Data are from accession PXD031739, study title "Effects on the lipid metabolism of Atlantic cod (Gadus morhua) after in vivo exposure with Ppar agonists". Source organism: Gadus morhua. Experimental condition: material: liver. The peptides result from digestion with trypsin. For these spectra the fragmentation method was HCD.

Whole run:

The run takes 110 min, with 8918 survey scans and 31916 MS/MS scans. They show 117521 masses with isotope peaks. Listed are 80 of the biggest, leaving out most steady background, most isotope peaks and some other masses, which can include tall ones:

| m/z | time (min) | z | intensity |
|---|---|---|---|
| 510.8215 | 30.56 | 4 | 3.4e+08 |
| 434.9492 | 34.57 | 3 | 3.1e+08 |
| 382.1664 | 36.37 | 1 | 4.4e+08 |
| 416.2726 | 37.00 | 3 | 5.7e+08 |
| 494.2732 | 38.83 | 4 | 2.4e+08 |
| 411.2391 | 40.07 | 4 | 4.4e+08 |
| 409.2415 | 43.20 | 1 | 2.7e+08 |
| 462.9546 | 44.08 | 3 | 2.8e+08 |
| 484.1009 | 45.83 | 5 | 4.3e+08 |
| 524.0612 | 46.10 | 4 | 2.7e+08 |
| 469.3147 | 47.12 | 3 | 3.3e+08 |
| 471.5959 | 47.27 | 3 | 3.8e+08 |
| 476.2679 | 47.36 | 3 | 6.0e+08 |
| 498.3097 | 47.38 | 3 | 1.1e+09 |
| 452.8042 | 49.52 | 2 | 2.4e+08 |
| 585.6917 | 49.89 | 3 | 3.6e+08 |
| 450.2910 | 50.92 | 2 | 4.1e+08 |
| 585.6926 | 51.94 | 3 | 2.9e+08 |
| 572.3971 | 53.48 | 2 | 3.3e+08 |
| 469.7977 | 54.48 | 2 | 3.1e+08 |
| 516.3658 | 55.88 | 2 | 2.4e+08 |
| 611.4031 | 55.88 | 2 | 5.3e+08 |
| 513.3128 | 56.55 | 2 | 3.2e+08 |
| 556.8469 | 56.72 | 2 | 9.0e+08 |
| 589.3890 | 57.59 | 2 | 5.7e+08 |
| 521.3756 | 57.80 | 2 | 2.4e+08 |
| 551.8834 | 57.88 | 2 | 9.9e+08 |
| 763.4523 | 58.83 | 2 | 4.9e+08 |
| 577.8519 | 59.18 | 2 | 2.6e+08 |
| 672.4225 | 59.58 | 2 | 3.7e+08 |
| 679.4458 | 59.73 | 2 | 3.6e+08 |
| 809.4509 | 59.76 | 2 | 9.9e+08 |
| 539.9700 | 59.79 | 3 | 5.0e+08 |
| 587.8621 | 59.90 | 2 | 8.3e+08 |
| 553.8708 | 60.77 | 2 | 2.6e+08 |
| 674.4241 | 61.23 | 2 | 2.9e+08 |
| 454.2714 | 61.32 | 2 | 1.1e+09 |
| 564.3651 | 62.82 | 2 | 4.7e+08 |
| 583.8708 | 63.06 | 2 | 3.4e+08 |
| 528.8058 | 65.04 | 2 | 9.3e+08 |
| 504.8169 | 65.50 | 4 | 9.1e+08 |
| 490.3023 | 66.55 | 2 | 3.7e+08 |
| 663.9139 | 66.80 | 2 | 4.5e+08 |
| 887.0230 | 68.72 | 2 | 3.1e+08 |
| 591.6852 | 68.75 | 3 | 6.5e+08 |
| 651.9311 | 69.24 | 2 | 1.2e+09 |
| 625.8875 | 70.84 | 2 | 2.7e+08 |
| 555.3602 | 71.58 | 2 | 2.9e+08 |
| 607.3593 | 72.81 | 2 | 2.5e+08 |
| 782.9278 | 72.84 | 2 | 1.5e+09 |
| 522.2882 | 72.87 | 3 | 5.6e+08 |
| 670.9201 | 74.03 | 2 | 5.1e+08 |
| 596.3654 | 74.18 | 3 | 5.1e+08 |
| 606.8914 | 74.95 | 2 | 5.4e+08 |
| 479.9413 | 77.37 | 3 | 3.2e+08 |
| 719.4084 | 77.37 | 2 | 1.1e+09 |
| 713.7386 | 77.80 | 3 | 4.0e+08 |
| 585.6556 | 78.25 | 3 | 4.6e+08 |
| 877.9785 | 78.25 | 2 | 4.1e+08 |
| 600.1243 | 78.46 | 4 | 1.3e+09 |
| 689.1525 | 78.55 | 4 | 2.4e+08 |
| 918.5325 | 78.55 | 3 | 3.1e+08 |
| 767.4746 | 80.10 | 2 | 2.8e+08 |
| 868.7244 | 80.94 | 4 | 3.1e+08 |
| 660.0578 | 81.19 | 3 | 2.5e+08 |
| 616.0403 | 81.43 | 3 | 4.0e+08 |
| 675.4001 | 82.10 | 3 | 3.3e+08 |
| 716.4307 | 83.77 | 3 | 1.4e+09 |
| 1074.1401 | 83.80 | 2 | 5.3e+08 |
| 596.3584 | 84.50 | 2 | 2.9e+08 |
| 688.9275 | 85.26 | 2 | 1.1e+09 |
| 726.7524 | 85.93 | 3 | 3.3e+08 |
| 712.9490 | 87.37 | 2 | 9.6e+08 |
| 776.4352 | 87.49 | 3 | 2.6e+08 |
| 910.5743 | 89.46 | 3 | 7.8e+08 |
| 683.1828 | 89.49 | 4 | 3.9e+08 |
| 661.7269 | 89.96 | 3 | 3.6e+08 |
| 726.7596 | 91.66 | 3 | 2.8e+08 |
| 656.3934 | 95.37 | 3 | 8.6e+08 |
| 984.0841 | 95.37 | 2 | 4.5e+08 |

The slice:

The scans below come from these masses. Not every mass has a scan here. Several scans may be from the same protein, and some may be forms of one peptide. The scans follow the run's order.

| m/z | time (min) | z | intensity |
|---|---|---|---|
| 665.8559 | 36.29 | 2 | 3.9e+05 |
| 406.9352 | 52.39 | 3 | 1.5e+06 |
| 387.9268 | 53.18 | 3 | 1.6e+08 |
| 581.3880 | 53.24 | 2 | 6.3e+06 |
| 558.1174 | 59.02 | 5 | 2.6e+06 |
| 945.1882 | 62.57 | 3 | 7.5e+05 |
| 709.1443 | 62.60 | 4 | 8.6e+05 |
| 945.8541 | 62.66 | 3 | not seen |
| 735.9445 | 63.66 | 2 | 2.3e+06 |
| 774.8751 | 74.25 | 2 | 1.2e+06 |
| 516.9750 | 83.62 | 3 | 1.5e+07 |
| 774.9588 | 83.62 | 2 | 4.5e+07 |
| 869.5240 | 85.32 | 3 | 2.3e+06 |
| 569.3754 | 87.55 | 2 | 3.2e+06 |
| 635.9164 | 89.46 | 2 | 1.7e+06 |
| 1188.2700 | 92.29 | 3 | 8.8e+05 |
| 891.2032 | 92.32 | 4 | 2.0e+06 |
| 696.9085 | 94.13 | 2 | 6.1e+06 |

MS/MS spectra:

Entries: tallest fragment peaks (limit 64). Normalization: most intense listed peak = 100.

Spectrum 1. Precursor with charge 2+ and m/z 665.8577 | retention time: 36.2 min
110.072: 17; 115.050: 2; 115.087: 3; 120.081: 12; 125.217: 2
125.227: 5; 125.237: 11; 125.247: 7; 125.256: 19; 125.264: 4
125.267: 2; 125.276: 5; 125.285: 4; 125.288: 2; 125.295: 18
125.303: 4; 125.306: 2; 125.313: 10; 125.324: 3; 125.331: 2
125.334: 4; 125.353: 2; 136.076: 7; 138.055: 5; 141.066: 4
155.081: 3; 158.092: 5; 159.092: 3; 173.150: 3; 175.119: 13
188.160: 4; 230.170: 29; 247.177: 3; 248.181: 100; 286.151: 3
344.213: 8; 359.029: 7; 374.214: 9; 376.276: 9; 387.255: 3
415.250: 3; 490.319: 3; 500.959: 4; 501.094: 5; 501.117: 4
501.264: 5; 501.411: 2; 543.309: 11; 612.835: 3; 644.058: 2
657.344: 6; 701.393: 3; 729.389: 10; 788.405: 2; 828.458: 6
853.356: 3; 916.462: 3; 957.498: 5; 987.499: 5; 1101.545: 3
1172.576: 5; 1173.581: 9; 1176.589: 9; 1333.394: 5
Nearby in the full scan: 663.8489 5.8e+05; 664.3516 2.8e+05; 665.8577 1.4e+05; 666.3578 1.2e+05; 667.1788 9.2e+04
Matched peaks:
175.119,y1
374.214,y4
788.405,y7
916.462,y8
987.499,y9
344.213,b1
415.250,b2
543.309,b3
729.389,b4
828.458,b5
957.498,b6
158.092,y1-NH3
286.151,y3-NH3
387.255,a2
701.393,a4
657.344,parent-NH3²⁺
159.092,immonium W
230.170,tag ion
Interpretation: [+229.1629]-NAQWVEAGAR - 99%

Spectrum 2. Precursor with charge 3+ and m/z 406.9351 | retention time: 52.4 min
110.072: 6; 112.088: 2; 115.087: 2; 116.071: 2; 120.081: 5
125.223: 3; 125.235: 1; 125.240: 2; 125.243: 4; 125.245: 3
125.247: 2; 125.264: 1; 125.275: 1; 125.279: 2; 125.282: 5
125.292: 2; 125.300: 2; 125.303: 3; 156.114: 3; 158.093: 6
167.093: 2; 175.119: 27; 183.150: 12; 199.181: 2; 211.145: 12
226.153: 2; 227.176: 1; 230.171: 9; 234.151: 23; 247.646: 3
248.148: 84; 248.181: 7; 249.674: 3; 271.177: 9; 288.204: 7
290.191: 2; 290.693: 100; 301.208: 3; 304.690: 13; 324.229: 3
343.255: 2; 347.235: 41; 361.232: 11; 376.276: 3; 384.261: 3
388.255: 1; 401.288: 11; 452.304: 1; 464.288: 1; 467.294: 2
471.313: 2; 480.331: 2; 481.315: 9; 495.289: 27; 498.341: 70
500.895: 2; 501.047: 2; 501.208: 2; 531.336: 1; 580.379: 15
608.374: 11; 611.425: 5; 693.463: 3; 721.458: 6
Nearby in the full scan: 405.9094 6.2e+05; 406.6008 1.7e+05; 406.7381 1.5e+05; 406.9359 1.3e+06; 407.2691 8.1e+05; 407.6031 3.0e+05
Matched peaks:
175.119,y1
288.204,y2
401.288,y3
498.341,y4
249.674,y4²⁺
611.425,y5
301.208,b1
495.289,b2
248.148,b2²⁺
608.374,b3
304.690,b3²⁺
721.458,b4
361.232,b4²⁺
158.093,y1-NH3
271.177,y2-NH3
384.261,y3-NH3
480.331,y4-H2O
481.315,y4-NH3
467.294,a2
580.379,a3
693.463,a4
183.150,int LP-CO
199.181,int LL-CO
211.145,int LP
227.176,int LL
324.229,int LLP
110.072,immonium H
112.088,immonium R-NH3
230.171,tag ion
Interpretation: [+229.1629]-AH[+57.0215]LLPLLR - 90%

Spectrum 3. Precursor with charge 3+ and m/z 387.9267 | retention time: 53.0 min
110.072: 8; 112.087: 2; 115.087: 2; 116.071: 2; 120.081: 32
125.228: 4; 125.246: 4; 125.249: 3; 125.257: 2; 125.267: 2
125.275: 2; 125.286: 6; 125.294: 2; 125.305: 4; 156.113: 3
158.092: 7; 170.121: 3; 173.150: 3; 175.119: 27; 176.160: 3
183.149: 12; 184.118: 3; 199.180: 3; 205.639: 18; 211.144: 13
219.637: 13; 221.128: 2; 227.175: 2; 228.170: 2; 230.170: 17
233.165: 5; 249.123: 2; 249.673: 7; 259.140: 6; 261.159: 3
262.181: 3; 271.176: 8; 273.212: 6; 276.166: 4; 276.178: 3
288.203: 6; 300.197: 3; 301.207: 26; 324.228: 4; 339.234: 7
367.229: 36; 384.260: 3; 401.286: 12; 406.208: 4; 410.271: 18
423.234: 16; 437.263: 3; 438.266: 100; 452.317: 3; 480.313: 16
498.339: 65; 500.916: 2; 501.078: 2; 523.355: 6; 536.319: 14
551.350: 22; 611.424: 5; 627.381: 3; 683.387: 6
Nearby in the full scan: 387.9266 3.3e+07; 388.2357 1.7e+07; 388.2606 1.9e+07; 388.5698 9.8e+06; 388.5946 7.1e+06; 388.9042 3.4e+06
Compared with scan 2, the neutral mass is about 57.03 Da lighter. The peaks in common include that scan's b1, y1, y2, y3, y4, y4²⁺ and y5. Shifted by that mass, divided by the ion's charge: scan 2's b2 to 438.266, b2²⁺ to 219.637, b3 to 551.350, b3²⁺ to 276.178.
Matched peaks:
175.119,y1
288.203,y2
401.286,y3
498.339,y4
249.673,y4²⁺
611.424,y5
301.207,b1
438.266,b2
219.637,b2²⁺
551.350,b3
276.178,b3²⁺
158.092,y1-NH3
271.176,y2-NH3
384.260,y3-NH3
273.212,a1
410.271,a2
523.355,a3
183.149,int LP-CO
199.180,int LL-CO
211.144,int LP
227.175,int LL
324.228,int LLP
110.072,immonium H
112.087,immonium R-NH3
230.170,tag ion
Interpretation: [+229.1629]-AHLLPLLR - 99%

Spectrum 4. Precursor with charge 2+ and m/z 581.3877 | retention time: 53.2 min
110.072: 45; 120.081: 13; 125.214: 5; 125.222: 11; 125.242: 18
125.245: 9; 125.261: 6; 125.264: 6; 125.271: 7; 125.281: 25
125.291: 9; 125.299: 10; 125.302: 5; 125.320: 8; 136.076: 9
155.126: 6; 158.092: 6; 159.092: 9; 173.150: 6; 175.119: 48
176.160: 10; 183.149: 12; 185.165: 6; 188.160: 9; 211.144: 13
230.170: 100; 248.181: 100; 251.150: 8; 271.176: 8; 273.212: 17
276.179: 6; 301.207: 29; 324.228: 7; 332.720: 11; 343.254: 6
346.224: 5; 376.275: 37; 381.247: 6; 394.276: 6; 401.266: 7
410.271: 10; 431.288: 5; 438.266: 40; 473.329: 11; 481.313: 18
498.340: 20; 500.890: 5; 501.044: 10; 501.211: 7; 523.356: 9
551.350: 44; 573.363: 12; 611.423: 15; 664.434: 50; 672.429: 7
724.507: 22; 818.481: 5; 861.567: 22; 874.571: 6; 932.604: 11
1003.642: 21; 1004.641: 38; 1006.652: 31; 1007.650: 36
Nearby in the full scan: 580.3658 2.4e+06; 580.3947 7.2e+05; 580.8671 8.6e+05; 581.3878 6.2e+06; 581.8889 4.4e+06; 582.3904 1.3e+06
Same neutral mass as scan 3, in a different charge state and at about the same time. The peaks in common include that scan's b1, b2, b3, y1, y4 and y5.
Matched peaks:
175.119,y1
498.340,y4
611.423,y5
724.507,y6
861.567,y7
431.288,y7²⁺
301.207,b1
438.266,b2
551.350,b3
664.434,b4
332.720,b4²⁺
381.247,b5²⁺
874.571,b6
158.092,y1-NH3
271.176,y2-NH3
481.313,y4-NH3
273.212,a1
410.271,a2
523.356,a3
324.228,int LLP
110.072,immonium H
230.170,tag ion
Interpretation: [+229.1629]-AHLLPLLR - 99%

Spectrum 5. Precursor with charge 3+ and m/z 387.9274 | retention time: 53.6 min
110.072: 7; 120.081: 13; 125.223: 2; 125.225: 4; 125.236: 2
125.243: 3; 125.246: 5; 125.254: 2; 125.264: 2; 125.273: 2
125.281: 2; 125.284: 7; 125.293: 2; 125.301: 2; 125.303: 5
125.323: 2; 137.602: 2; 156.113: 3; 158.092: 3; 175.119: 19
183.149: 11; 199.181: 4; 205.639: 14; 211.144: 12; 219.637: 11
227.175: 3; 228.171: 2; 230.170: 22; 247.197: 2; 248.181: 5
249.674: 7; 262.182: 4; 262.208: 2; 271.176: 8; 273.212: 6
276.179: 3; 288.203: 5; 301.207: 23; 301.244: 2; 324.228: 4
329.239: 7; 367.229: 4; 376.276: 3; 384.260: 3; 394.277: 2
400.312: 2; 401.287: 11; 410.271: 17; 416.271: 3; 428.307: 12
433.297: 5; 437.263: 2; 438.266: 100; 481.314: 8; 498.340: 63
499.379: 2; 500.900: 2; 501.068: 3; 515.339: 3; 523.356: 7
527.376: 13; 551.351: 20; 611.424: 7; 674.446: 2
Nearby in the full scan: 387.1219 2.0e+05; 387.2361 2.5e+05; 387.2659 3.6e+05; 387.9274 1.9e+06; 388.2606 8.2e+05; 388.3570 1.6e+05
Same neutral mass as scan 4, in a different charge state and at about the same time. Recurring here: that scan's b1, b2, b3, y1, y4 and y5.
Matched peaks:
175.119,y1
288.203,y2
401.287,y3
498.340,y4
249.674,y4²⁺
611.424,y5
301.207,b1
438.266,b2
219.637,b2²⁺
551.351,b3
276.179,b3²⁺
158.092,y1-NH3
271.176,y2-NH3
384.260,y3-NH3
481.314,y4-NH3
273.212,a1
410.271,a2
523.356,a3
183.149,int LP-CO
199.181,int LL-CO
211.144,int LP
227.175,int LL
324.228,int LLP
110.072,immonium H
230.170,tag ion
Interpretation: [+229.1629]-AHLLPLLR - 99%

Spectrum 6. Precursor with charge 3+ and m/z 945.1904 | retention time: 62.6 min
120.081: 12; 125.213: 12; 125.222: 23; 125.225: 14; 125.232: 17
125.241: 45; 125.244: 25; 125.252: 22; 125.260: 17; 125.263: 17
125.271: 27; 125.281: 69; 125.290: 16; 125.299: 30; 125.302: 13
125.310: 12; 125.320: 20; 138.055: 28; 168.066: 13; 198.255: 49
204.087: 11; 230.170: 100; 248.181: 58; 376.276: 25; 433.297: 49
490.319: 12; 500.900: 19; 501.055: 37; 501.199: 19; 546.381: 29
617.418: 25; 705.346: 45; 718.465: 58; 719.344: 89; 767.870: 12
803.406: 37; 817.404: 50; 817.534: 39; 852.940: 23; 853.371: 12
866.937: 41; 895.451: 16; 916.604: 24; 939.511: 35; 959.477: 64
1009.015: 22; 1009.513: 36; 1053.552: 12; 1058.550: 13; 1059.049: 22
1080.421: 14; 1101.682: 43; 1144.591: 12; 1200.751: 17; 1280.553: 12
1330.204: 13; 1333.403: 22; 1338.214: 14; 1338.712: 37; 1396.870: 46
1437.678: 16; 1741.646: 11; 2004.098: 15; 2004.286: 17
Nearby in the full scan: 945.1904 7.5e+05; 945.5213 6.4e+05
Matched peaks:
376.276,y1
433.297,y2
546.381,y3
617.418,y4
718.465,y5
817.534,y6
916.604,y7
1101.682,y9
1200.751,y10
1396.870,y12
1080.421,b7
1437.678,b8
719.344,b8²⁺
767.870,b9²⁺
817.404,b10²⁺
866.937,b11²⁺
895.451,b12²⁺
959.477,b13²⁺
1009.015,b14²⁺
1058.550,b15²⁺
1144.591,b17²⁺
939.511,parent-NH3³⁺
230.170,tag ion
1009.513,b14²⁺ iso1
1059.049,b15²⁺ iso1
Interpretation: [+229.1629]-GNC[+57.0215]C[+57.0215]AC[+57.0215]QK[+229.1629]PVVGQVVTALGK[+229.1629] - 99%

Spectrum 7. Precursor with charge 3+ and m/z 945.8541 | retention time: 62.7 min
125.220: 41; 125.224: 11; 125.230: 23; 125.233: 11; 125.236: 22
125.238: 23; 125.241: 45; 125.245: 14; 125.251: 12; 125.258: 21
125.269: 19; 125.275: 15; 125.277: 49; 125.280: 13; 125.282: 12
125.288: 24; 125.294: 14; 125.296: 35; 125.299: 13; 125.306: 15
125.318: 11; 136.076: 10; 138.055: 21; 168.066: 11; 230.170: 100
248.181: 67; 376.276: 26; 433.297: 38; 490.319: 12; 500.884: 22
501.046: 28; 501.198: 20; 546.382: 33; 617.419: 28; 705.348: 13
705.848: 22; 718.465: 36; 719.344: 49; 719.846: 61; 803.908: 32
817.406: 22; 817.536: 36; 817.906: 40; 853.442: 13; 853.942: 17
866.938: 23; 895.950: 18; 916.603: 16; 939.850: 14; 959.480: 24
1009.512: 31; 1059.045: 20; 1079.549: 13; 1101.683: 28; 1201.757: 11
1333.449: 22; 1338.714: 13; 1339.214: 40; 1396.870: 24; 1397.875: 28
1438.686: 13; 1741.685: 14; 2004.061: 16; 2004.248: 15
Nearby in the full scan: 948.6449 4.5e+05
Matched peaks:
376.276,y1
433.297,y2
546.382,y3
617.419,y4
718.465,y5
817.536,y6
916.603,y7
1101.683,y9
1396.870,y12
719.344,b8²⁺
817.406,b10²⁺
866.938,b11²⁺
959.480,b13²⁺
230.170,tag ion
719.846,b8²⁺ iso1
817.906,b10²⁺ iso1
1397.875,y12 iso1
Interpretation: [+229.1629]-GNC[+57.0215]C[+57.0215]AC[+57.0215]QK[+229.1629]PVVGQVVTALGK[+229.1629] with an M+2 precursor - 98%

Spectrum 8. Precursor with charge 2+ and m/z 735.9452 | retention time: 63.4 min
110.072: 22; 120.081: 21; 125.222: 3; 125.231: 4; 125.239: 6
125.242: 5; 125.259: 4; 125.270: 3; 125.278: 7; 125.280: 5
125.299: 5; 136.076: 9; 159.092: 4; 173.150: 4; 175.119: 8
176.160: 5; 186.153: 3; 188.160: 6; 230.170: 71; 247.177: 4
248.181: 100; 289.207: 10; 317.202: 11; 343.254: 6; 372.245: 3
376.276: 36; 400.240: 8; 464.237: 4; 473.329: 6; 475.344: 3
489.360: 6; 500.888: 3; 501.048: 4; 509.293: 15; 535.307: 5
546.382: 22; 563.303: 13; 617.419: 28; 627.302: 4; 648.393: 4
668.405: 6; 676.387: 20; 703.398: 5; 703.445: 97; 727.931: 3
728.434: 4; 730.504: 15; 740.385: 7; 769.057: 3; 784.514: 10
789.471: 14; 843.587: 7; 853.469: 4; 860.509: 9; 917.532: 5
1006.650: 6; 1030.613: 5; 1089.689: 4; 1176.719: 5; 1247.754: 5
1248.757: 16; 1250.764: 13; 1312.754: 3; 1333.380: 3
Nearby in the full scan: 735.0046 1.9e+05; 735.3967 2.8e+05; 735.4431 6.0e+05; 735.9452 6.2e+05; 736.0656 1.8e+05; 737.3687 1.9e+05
Matched peaks: none
Interpretation: unknown

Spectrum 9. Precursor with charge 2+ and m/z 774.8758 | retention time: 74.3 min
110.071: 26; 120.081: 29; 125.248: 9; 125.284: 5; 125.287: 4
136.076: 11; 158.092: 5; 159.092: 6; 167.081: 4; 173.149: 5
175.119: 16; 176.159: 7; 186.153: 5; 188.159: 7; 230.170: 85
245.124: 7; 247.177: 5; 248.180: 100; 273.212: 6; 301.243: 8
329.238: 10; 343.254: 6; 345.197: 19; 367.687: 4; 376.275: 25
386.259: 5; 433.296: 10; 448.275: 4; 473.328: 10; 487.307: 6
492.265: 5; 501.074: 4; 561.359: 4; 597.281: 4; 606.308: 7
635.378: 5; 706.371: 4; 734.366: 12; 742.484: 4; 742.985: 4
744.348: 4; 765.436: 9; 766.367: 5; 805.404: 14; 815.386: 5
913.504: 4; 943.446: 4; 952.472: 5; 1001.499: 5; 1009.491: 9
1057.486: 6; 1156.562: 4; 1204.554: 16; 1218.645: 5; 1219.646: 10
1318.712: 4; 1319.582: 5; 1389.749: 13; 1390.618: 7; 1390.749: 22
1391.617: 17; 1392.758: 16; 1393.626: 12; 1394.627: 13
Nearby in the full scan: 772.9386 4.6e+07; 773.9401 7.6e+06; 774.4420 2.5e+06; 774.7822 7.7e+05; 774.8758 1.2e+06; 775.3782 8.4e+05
Matched peaks:
175.119,y1
597.281,y5
744.348,y6
815.386,y7
943.446,y8
1057.486,y9
1204.554,y10
345.197,b1
492.265,b2
606.308,b3
734.366,b4
805.404,b5
952.472,b6
1009.491,b7
1156.562,b8
158.092,y1-NH3
245.124,y2-NH3
706.371,a4
766.367,parent-NH3²⁺
120.081,immonium F
230.170,tag ion
Interpretation: [+229.1629]-DFNQAFGFMSR - 99%

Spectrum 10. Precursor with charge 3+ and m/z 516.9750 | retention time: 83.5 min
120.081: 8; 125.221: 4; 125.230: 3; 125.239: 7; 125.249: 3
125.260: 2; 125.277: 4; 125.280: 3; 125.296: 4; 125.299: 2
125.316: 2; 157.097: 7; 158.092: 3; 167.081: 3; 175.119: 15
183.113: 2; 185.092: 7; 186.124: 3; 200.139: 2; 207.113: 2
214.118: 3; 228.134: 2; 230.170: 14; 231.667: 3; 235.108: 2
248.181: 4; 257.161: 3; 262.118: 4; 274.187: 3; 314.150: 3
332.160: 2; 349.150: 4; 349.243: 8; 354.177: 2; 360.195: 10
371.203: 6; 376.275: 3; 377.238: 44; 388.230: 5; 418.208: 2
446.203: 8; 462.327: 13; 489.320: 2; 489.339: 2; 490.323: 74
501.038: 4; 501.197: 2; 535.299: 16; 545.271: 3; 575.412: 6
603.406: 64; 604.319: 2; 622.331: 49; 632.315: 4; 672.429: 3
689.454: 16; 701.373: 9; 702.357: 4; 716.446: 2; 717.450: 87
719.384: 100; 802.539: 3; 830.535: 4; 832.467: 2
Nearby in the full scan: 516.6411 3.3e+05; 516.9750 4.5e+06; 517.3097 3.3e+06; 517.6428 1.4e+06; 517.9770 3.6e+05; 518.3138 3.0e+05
Matched peaks:
175.119,y1
274.187,y2
388.230,y3
535.299,y4
622.331,y5
719.384,y6
360.195,y6²⁺
832.467,y7
377.238,b1
490.323,b2
603.406,b3
717.450,b4
830.535,b5
158.092,y1-NH3
257.161,y2-NH3
371.203,y3-NH3
604.319,y5-H2O
701.373,y6-H2O
702.357,y6-NH3
349.243,a1
462.327,a2
575.412,a3
689.454,a4
802.539,a5
157.097,int PS-CO
167.081,int PS-H2O
185.092,int PS
186.124,int NV-CO
200.139,int LN-CO
207.113,int SF-CO
214.118,int NV
228.134,int LN
235.108,int SF
262.118,int FN
314.150,int PSF-H2O
332.160,int PSF
349.150,int SFN
446.203,int PSFN
545.271,int PSFNV
120.081,immonium F
230.170,tag ion
Interpretation: [+229.1629]-FILNLPSFNVR - 99%

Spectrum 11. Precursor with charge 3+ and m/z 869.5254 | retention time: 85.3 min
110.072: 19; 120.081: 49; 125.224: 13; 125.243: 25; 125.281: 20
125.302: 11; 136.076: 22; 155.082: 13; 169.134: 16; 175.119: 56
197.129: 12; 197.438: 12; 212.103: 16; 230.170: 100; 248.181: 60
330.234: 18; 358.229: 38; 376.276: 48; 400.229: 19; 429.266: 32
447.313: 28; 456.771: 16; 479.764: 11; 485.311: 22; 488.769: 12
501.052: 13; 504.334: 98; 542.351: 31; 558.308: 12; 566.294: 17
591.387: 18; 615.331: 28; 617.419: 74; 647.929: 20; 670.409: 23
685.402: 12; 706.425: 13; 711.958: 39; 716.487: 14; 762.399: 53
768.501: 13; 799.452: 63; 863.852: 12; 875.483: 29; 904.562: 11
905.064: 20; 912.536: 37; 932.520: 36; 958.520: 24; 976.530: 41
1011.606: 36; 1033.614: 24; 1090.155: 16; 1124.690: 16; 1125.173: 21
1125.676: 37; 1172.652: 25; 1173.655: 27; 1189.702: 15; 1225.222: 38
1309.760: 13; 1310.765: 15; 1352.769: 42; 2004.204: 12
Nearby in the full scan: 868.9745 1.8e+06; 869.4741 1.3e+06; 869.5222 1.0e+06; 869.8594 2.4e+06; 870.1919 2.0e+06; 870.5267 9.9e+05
Matched peaks:
175.119,y1
706.425,y6
932.520,y8
685.402,y12²⁺
904.562,y16²⁺
1125.173,y20²⁺
358.229,b1
429.266,b2
542.351,b3
670.409,b4
799.452,b5
912.536,b6
1011.606,b7
1124.690,b8
1352.769,y12-NH3
330.234,a1
863.852,parent-NH3³⁺
120.081,immonium F
230.170,tag ion
905.064,y16²⁺ iso1
1125.676,y20²⁺ iso1
Interpretation: [+229.1629]-QALQEIVILPALRPELFTGLR - 99%

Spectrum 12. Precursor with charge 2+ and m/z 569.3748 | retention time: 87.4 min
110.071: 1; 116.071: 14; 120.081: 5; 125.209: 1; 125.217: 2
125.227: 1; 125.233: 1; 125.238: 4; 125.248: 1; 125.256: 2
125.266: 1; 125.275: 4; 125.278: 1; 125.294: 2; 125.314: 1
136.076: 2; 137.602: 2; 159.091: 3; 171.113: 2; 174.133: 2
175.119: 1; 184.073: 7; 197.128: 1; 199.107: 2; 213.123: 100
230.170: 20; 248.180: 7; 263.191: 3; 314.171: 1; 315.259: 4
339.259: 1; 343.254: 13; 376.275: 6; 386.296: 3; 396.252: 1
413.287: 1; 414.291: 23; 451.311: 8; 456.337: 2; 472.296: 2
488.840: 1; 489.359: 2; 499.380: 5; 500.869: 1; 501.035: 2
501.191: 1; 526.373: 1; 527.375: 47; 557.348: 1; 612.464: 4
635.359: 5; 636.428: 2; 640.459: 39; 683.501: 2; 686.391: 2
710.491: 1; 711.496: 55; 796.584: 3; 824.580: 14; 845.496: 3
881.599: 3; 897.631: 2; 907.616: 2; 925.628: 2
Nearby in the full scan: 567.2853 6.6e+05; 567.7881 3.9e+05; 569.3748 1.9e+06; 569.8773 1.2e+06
Matched peaks:
116.071,y1
213.123,y2
314.171,y3
343.254,b1
414.291,b2
527.375,b3
640.459,b4
711.496,b5
824.580,b6
925.628,b7
907.616,b7-H2O
315.259,a1
386.296,a2
499.380,a3
612.464,a4
683.501,a5
796.584,a6
897.631,a7
171.113,int TP-CO
199.107,int TP
230.170,tag ion
Interpretation: [+229.1629]-LALIALTPP - 99%

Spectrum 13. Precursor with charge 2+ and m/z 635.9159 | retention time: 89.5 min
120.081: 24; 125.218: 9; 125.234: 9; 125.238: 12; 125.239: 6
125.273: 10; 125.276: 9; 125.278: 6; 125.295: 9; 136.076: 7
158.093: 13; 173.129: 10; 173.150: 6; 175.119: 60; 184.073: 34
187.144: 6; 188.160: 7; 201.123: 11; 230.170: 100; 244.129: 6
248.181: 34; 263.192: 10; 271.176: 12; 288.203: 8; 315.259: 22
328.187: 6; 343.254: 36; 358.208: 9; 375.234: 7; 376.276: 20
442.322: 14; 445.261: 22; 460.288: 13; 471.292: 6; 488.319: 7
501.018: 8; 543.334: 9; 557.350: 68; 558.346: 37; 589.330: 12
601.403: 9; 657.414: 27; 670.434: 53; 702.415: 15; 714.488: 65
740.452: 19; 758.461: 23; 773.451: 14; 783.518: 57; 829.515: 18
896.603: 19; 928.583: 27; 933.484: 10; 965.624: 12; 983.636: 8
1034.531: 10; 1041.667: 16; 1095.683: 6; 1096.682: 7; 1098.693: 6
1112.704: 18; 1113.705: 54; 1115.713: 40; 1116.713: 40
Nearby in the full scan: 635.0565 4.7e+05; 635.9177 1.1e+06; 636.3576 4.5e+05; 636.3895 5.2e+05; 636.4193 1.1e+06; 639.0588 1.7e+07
Matched peaks:
175.119,y1
288.203,y2
375.234,y3
488.319,y4
601.403,y5
714.488,y6
829.515,y7
928.583,y8
343.254,b1
442.322,b2
557.350,b3
670.434,b4
783.518,b5
896.603,b6
983.636,b7
158.093,y1-NH3
271.176,y2-NH3
358.208,y3-NH3
471.292,y4-NH3
965.624,b7-H2O
315.259,a1
173.129,int LS-CO
201.123,int LS
328.187,int VDL
230.170,tag ion
Interpretation: [+229.1629]-LVDLLLSLR - 99%

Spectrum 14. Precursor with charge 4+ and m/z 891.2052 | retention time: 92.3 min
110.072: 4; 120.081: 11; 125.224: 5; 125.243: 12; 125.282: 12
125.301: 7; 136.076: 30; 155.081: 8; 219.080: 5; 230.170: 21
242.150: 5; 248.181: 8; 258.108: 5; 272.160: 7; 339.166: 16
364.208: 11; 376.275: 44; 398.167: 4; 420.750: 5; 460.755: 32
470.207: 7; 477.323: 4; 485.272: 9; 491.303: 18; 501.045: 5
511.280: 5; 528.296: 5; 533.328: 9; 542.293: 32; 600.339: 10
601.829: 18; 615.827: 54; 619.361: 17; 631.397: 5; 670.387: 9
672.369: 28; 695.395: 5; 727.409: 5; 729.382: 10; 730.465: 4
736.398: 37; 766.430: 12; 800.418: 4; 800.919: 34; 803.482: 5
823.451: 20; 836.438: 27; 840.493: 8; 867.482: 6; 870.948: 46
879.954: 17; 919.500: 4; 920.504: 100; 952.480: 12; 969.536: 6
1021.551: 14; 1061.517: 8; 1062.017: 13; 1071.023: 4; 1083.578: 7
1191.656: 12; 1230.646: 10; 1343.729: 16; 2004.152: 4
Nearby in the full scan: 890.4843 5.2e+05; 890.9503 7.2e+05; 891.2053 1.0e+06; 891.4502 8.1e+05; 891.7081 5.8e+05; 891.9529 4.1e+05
Matched peaks:
376.275,y1
491.303,y2
619.361,y3
766.430,y4
823.451,y5
920.504,y6
460.755,y6²⁺
1021.551,y7
511.280,y7²⁺
1191.656,y9
533.328,b3
670.387,b4
727.409,b5
364.208,b5²⁺
840.493,b6
420.750,b6²⁺
969.536,b7
485.272,b7²⁺
1083.578,b8
542.293,b8²⁺
1230.646,b9
615.827,b9²⁺
1343.729,b10
672.369,b10²⁺
736.398,b11²⁺
800.919,b12²⁺
836.438,b13²⁺
879.954,b14²⁺
870.948,b14-H2O²⁺
952.480,b15-H2O²⁺
1061.517,b17-H2O²⁺
1062.017,b17-NH3²⁺
155.081,int PG
219.080,int MS
242.150,int IQ
258.108,int QE
272.160,int GLT
110.072,immonium H
120.081,immonium F
136.076,immonium Y
230.170,tag ion
Interpretation: [+229.1629]-GVFHGIENFIQEASYMSMVGLTPGFQDK[+229.1629] with an M+1 precursor - 99%

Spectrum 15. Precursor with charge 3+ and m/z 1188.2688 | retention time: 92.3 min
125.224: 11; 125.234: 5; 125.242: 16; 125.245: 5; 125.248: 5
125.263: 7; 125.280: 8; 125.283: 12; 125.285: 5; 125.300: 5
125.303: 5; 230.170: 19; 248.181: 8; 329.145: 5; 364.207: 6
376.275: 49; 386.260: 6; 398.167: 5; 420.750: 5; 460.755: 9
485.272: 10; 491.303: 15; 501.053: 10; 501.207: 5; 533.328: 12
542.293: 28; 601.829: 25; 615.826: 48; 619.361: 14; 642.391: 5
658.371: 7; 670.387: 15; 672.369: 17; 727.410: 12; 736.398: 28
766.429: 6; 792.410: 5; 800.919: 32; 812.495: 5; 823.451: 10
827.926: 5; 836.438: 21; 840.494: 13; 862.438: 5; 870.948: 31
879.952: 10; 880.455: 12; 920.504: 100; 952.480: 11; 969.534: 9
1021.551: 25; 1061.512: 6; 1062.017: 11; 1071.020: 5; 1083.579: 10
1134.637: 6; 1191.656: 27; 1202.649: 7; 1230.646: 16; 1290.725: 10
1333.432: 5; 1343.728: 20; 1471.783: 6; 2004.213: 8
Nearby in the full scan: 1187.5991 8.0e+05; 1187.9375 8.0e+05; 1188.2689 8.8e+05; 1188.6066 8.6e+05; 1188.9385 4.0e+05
Matched peaks:
376.275,y1
491.303,y2
619.361,y3
766.429,y4
823.451,y5
920.504,y6
460.755,y6²⁺
1021.551,y7
1134.637,y8
1191.656,y9
1290.725,y10
386.260,b2
533.328,b3
670.387,b4
727.410,b5
364.207,b5²⁺
840.494,b6
420.750,b6²⁺
969.534,b7
485.272,b7²⁺
1083.579,b8
542.293,b8²⁺
1230.646,b9
615.826,b9²⁺
1343.728,b10
672.369,b10²⁺
1471.783,b11
736.398,b11²⁺
800.919,b12²⁺
836.438,b13²⁺
879.952,b14²⁺
792.410,b12-NH3²⁺
827.926,b13-NH3²⁺
870.948,b14-H2O²⁺
952.480,b15-H2O²⁺
1061.512,b17-H2O²⁺
1062.017,b17-NH3²⁺
642.391,a4
812.495,a6
1202.649,a9
329.145,int QEA
230.170,tag ion
880.455,b14²⁺ iso1
Interpretation: [+229.1629]-GVFHGIENFIQEASYMSMVGLTPGFQDK[+229.1629] with an M+2 precursor - 99%

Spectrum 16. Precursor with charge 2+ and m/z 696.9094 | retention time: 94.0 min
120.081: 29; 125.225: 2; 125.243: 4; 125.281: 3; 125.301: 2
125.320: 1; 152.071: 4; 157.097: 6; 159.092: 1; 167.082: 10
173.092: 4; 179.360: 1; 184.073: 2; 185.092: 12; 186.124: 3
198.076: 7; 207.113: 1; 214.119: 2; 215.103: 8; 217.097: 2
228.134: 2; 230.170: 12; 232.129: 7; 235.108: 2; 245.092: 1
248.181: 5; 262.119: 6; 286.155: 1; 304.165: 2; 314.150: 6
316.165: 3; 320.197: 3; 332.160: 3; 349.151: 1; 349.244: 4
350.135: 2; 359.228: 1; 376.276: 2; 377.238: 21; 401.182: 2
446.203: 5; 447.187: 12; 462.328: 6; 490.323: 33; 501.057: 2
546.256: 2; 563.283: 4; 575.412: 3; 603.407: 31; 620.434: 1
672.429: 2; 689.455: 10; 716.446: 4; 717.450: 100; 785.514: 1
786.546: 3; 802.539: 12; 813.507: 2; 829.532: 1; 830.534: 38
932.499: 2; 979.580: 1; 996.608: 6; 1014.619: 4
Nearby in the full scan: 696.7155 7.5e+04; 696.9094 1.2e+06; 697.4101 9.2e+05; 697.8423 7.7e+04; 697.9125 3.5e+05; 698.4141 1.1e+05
Against scan 10, this peptide measures about 156.10 Da lighter. The peaks in common include scan 10's b1, b2, b3, b4 and b5. Shifted by that mass: that scan's y3 to 232.129 (y2 here), y6 to 563.283 (y5 here).
Matched peaks:
232.129,y2
563.283,y5
377.238,b1
490.323,b2
603.407,b3
717.450,b4
830.534,b5
1014.619,b7
214.119,y2-H2O
215.103,y2-NH3
546.256,y5-NH3
813.507,b5-NH3
996.608,b7-H2O
349.244,a1
462.328,a2
575.412,a3
689.455,a4
802.539,a5
157.097,int PS-CO
167.082,int PS-H2O
185.092,int PS
207.113,int SF-CO
217.097,int SF-H2O
228.134,int LN
235.108,int SF
262.119,int FN
314.150,int PSF-H2O
332.160,int PSF
349.151,int SFN
446.203,int PSFN
120.081,immonium F
230.170,tag ion
Interpretation: [+229.1629]-FILNLPSFNV - 99%

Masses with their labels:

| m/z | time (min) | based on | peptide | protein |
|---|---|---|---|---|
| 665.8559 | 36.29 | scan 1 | [+229.1629]-NAQWVEAGAR | Pterin-4-alpha-carbinolamine dehydratase (A0A8C5CEX3) |
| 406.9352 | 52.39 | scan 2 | [+229.1629]-AH[+57.0215]LLPLLR | Pterin-4-alpha-carbinolamine dehydratase (A0A8C5CEX3) |
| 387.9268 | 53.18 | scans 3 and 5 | [+229.1629]-AHLLPLLR | Pterin-4-alpha-carbinolamine dehydratase (A0A8C5CEX3) |
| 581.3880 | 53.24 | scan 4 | [+229.1629]-AHLLPLLR | Pterin-4-alpha-carbinolamine dehydratase (A0A8C5CEX3) |
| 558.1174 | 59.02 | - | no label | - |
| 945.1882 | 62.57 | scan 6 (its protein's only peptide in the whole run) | [+229.1629]-GNC[+57.0215]C[+57.0215]AC[+57.0215]QK[+229.1629]PVVGQVVTALGK[+229.1629] | Transforming growth factor beta-1-induced transcript 1 protein (A0A8C5F594) (rests on one peptide) |
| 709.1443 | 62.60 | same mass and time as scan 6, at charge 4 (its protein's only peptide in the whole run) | [+229.1629]-GNC[+57.0215]C[+57.0215]AC[+57.0215]QK[+229.1629]PVVGQVVTALGK[+229.1629] | Transforming growth factor beta-1-induced transcript 1 protein (A0A8C5F594) (rests on one peptide) |
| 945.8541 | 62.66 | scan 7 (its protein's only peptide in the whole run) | [+229.1629]-GNC[+57.0215]C[+57.0215]AC[+57.0215]QK[+229.1629]PVVGQVVTALGK[+229.1629] with an M+2 precursor | Transforming growth factor beta-1-induced transcript 1 protein (A0A8C5F594) (rests on one peptide) |
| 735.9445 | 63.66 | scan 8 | no label | - |
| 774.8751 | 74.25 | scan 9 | [+229.1629]-DFNQAFGFMSR | Pterin-4-alpha-carbinolamine dehydratase (A0A8C5CEX3) |
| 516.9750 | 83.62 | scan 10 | [+229.1629]-FILNLPSFNVR | PSMB2 |
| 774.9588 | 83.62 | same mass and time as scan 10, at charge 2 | [+229.1629]-FILNLPSFNVR | PSMB2 |
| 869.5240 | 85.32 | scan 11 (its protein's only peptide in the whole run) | [+229.1629]-QALQEIVILPALRPELFTGLR | microtubule-severing ATPase (A0A8C5ALA2) (rests on one peptide) |
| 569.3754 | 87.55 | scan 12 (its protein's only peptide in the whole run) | [+229.1629]-LALIALTPP | UPP2 (rests on one peptide) |
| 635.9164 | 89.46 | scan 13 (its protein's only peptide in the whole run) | [+229.1629]-LVDLLLSLR | SH3TC1 (rests on one peptide) |
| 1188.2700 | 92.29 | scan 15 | [+229.1629]-GVFHGIENFIQEASYMSMVGLTPGFQDK[+229.1629] with an M+2 precursor | glud1b |
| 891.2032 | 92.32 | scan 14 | [+229.1629]-GVFHGIENFIQEASYMSMVGLTPGFQDK[+229.1629] with an M+1 precursor | glud1b |
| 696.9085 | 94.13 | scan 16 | [+229.1629]-FILNLPSFNV | PSMB2 |

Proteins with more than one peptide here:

- Scans 1, 2, 3, 4, 5 and 9: 3 peptides of Pterin-4-alpha-carbinolamine dehydratase (A0A8C5CEX3). These scans cover residues 17-34 and 45-55 of its 105 residues.
- Scans 10 and 16: 2 peptides of Proteasome subunit beta (PSMB2, A0A8C5CCD4). These scans cover residues 171-181 of its 277 residues.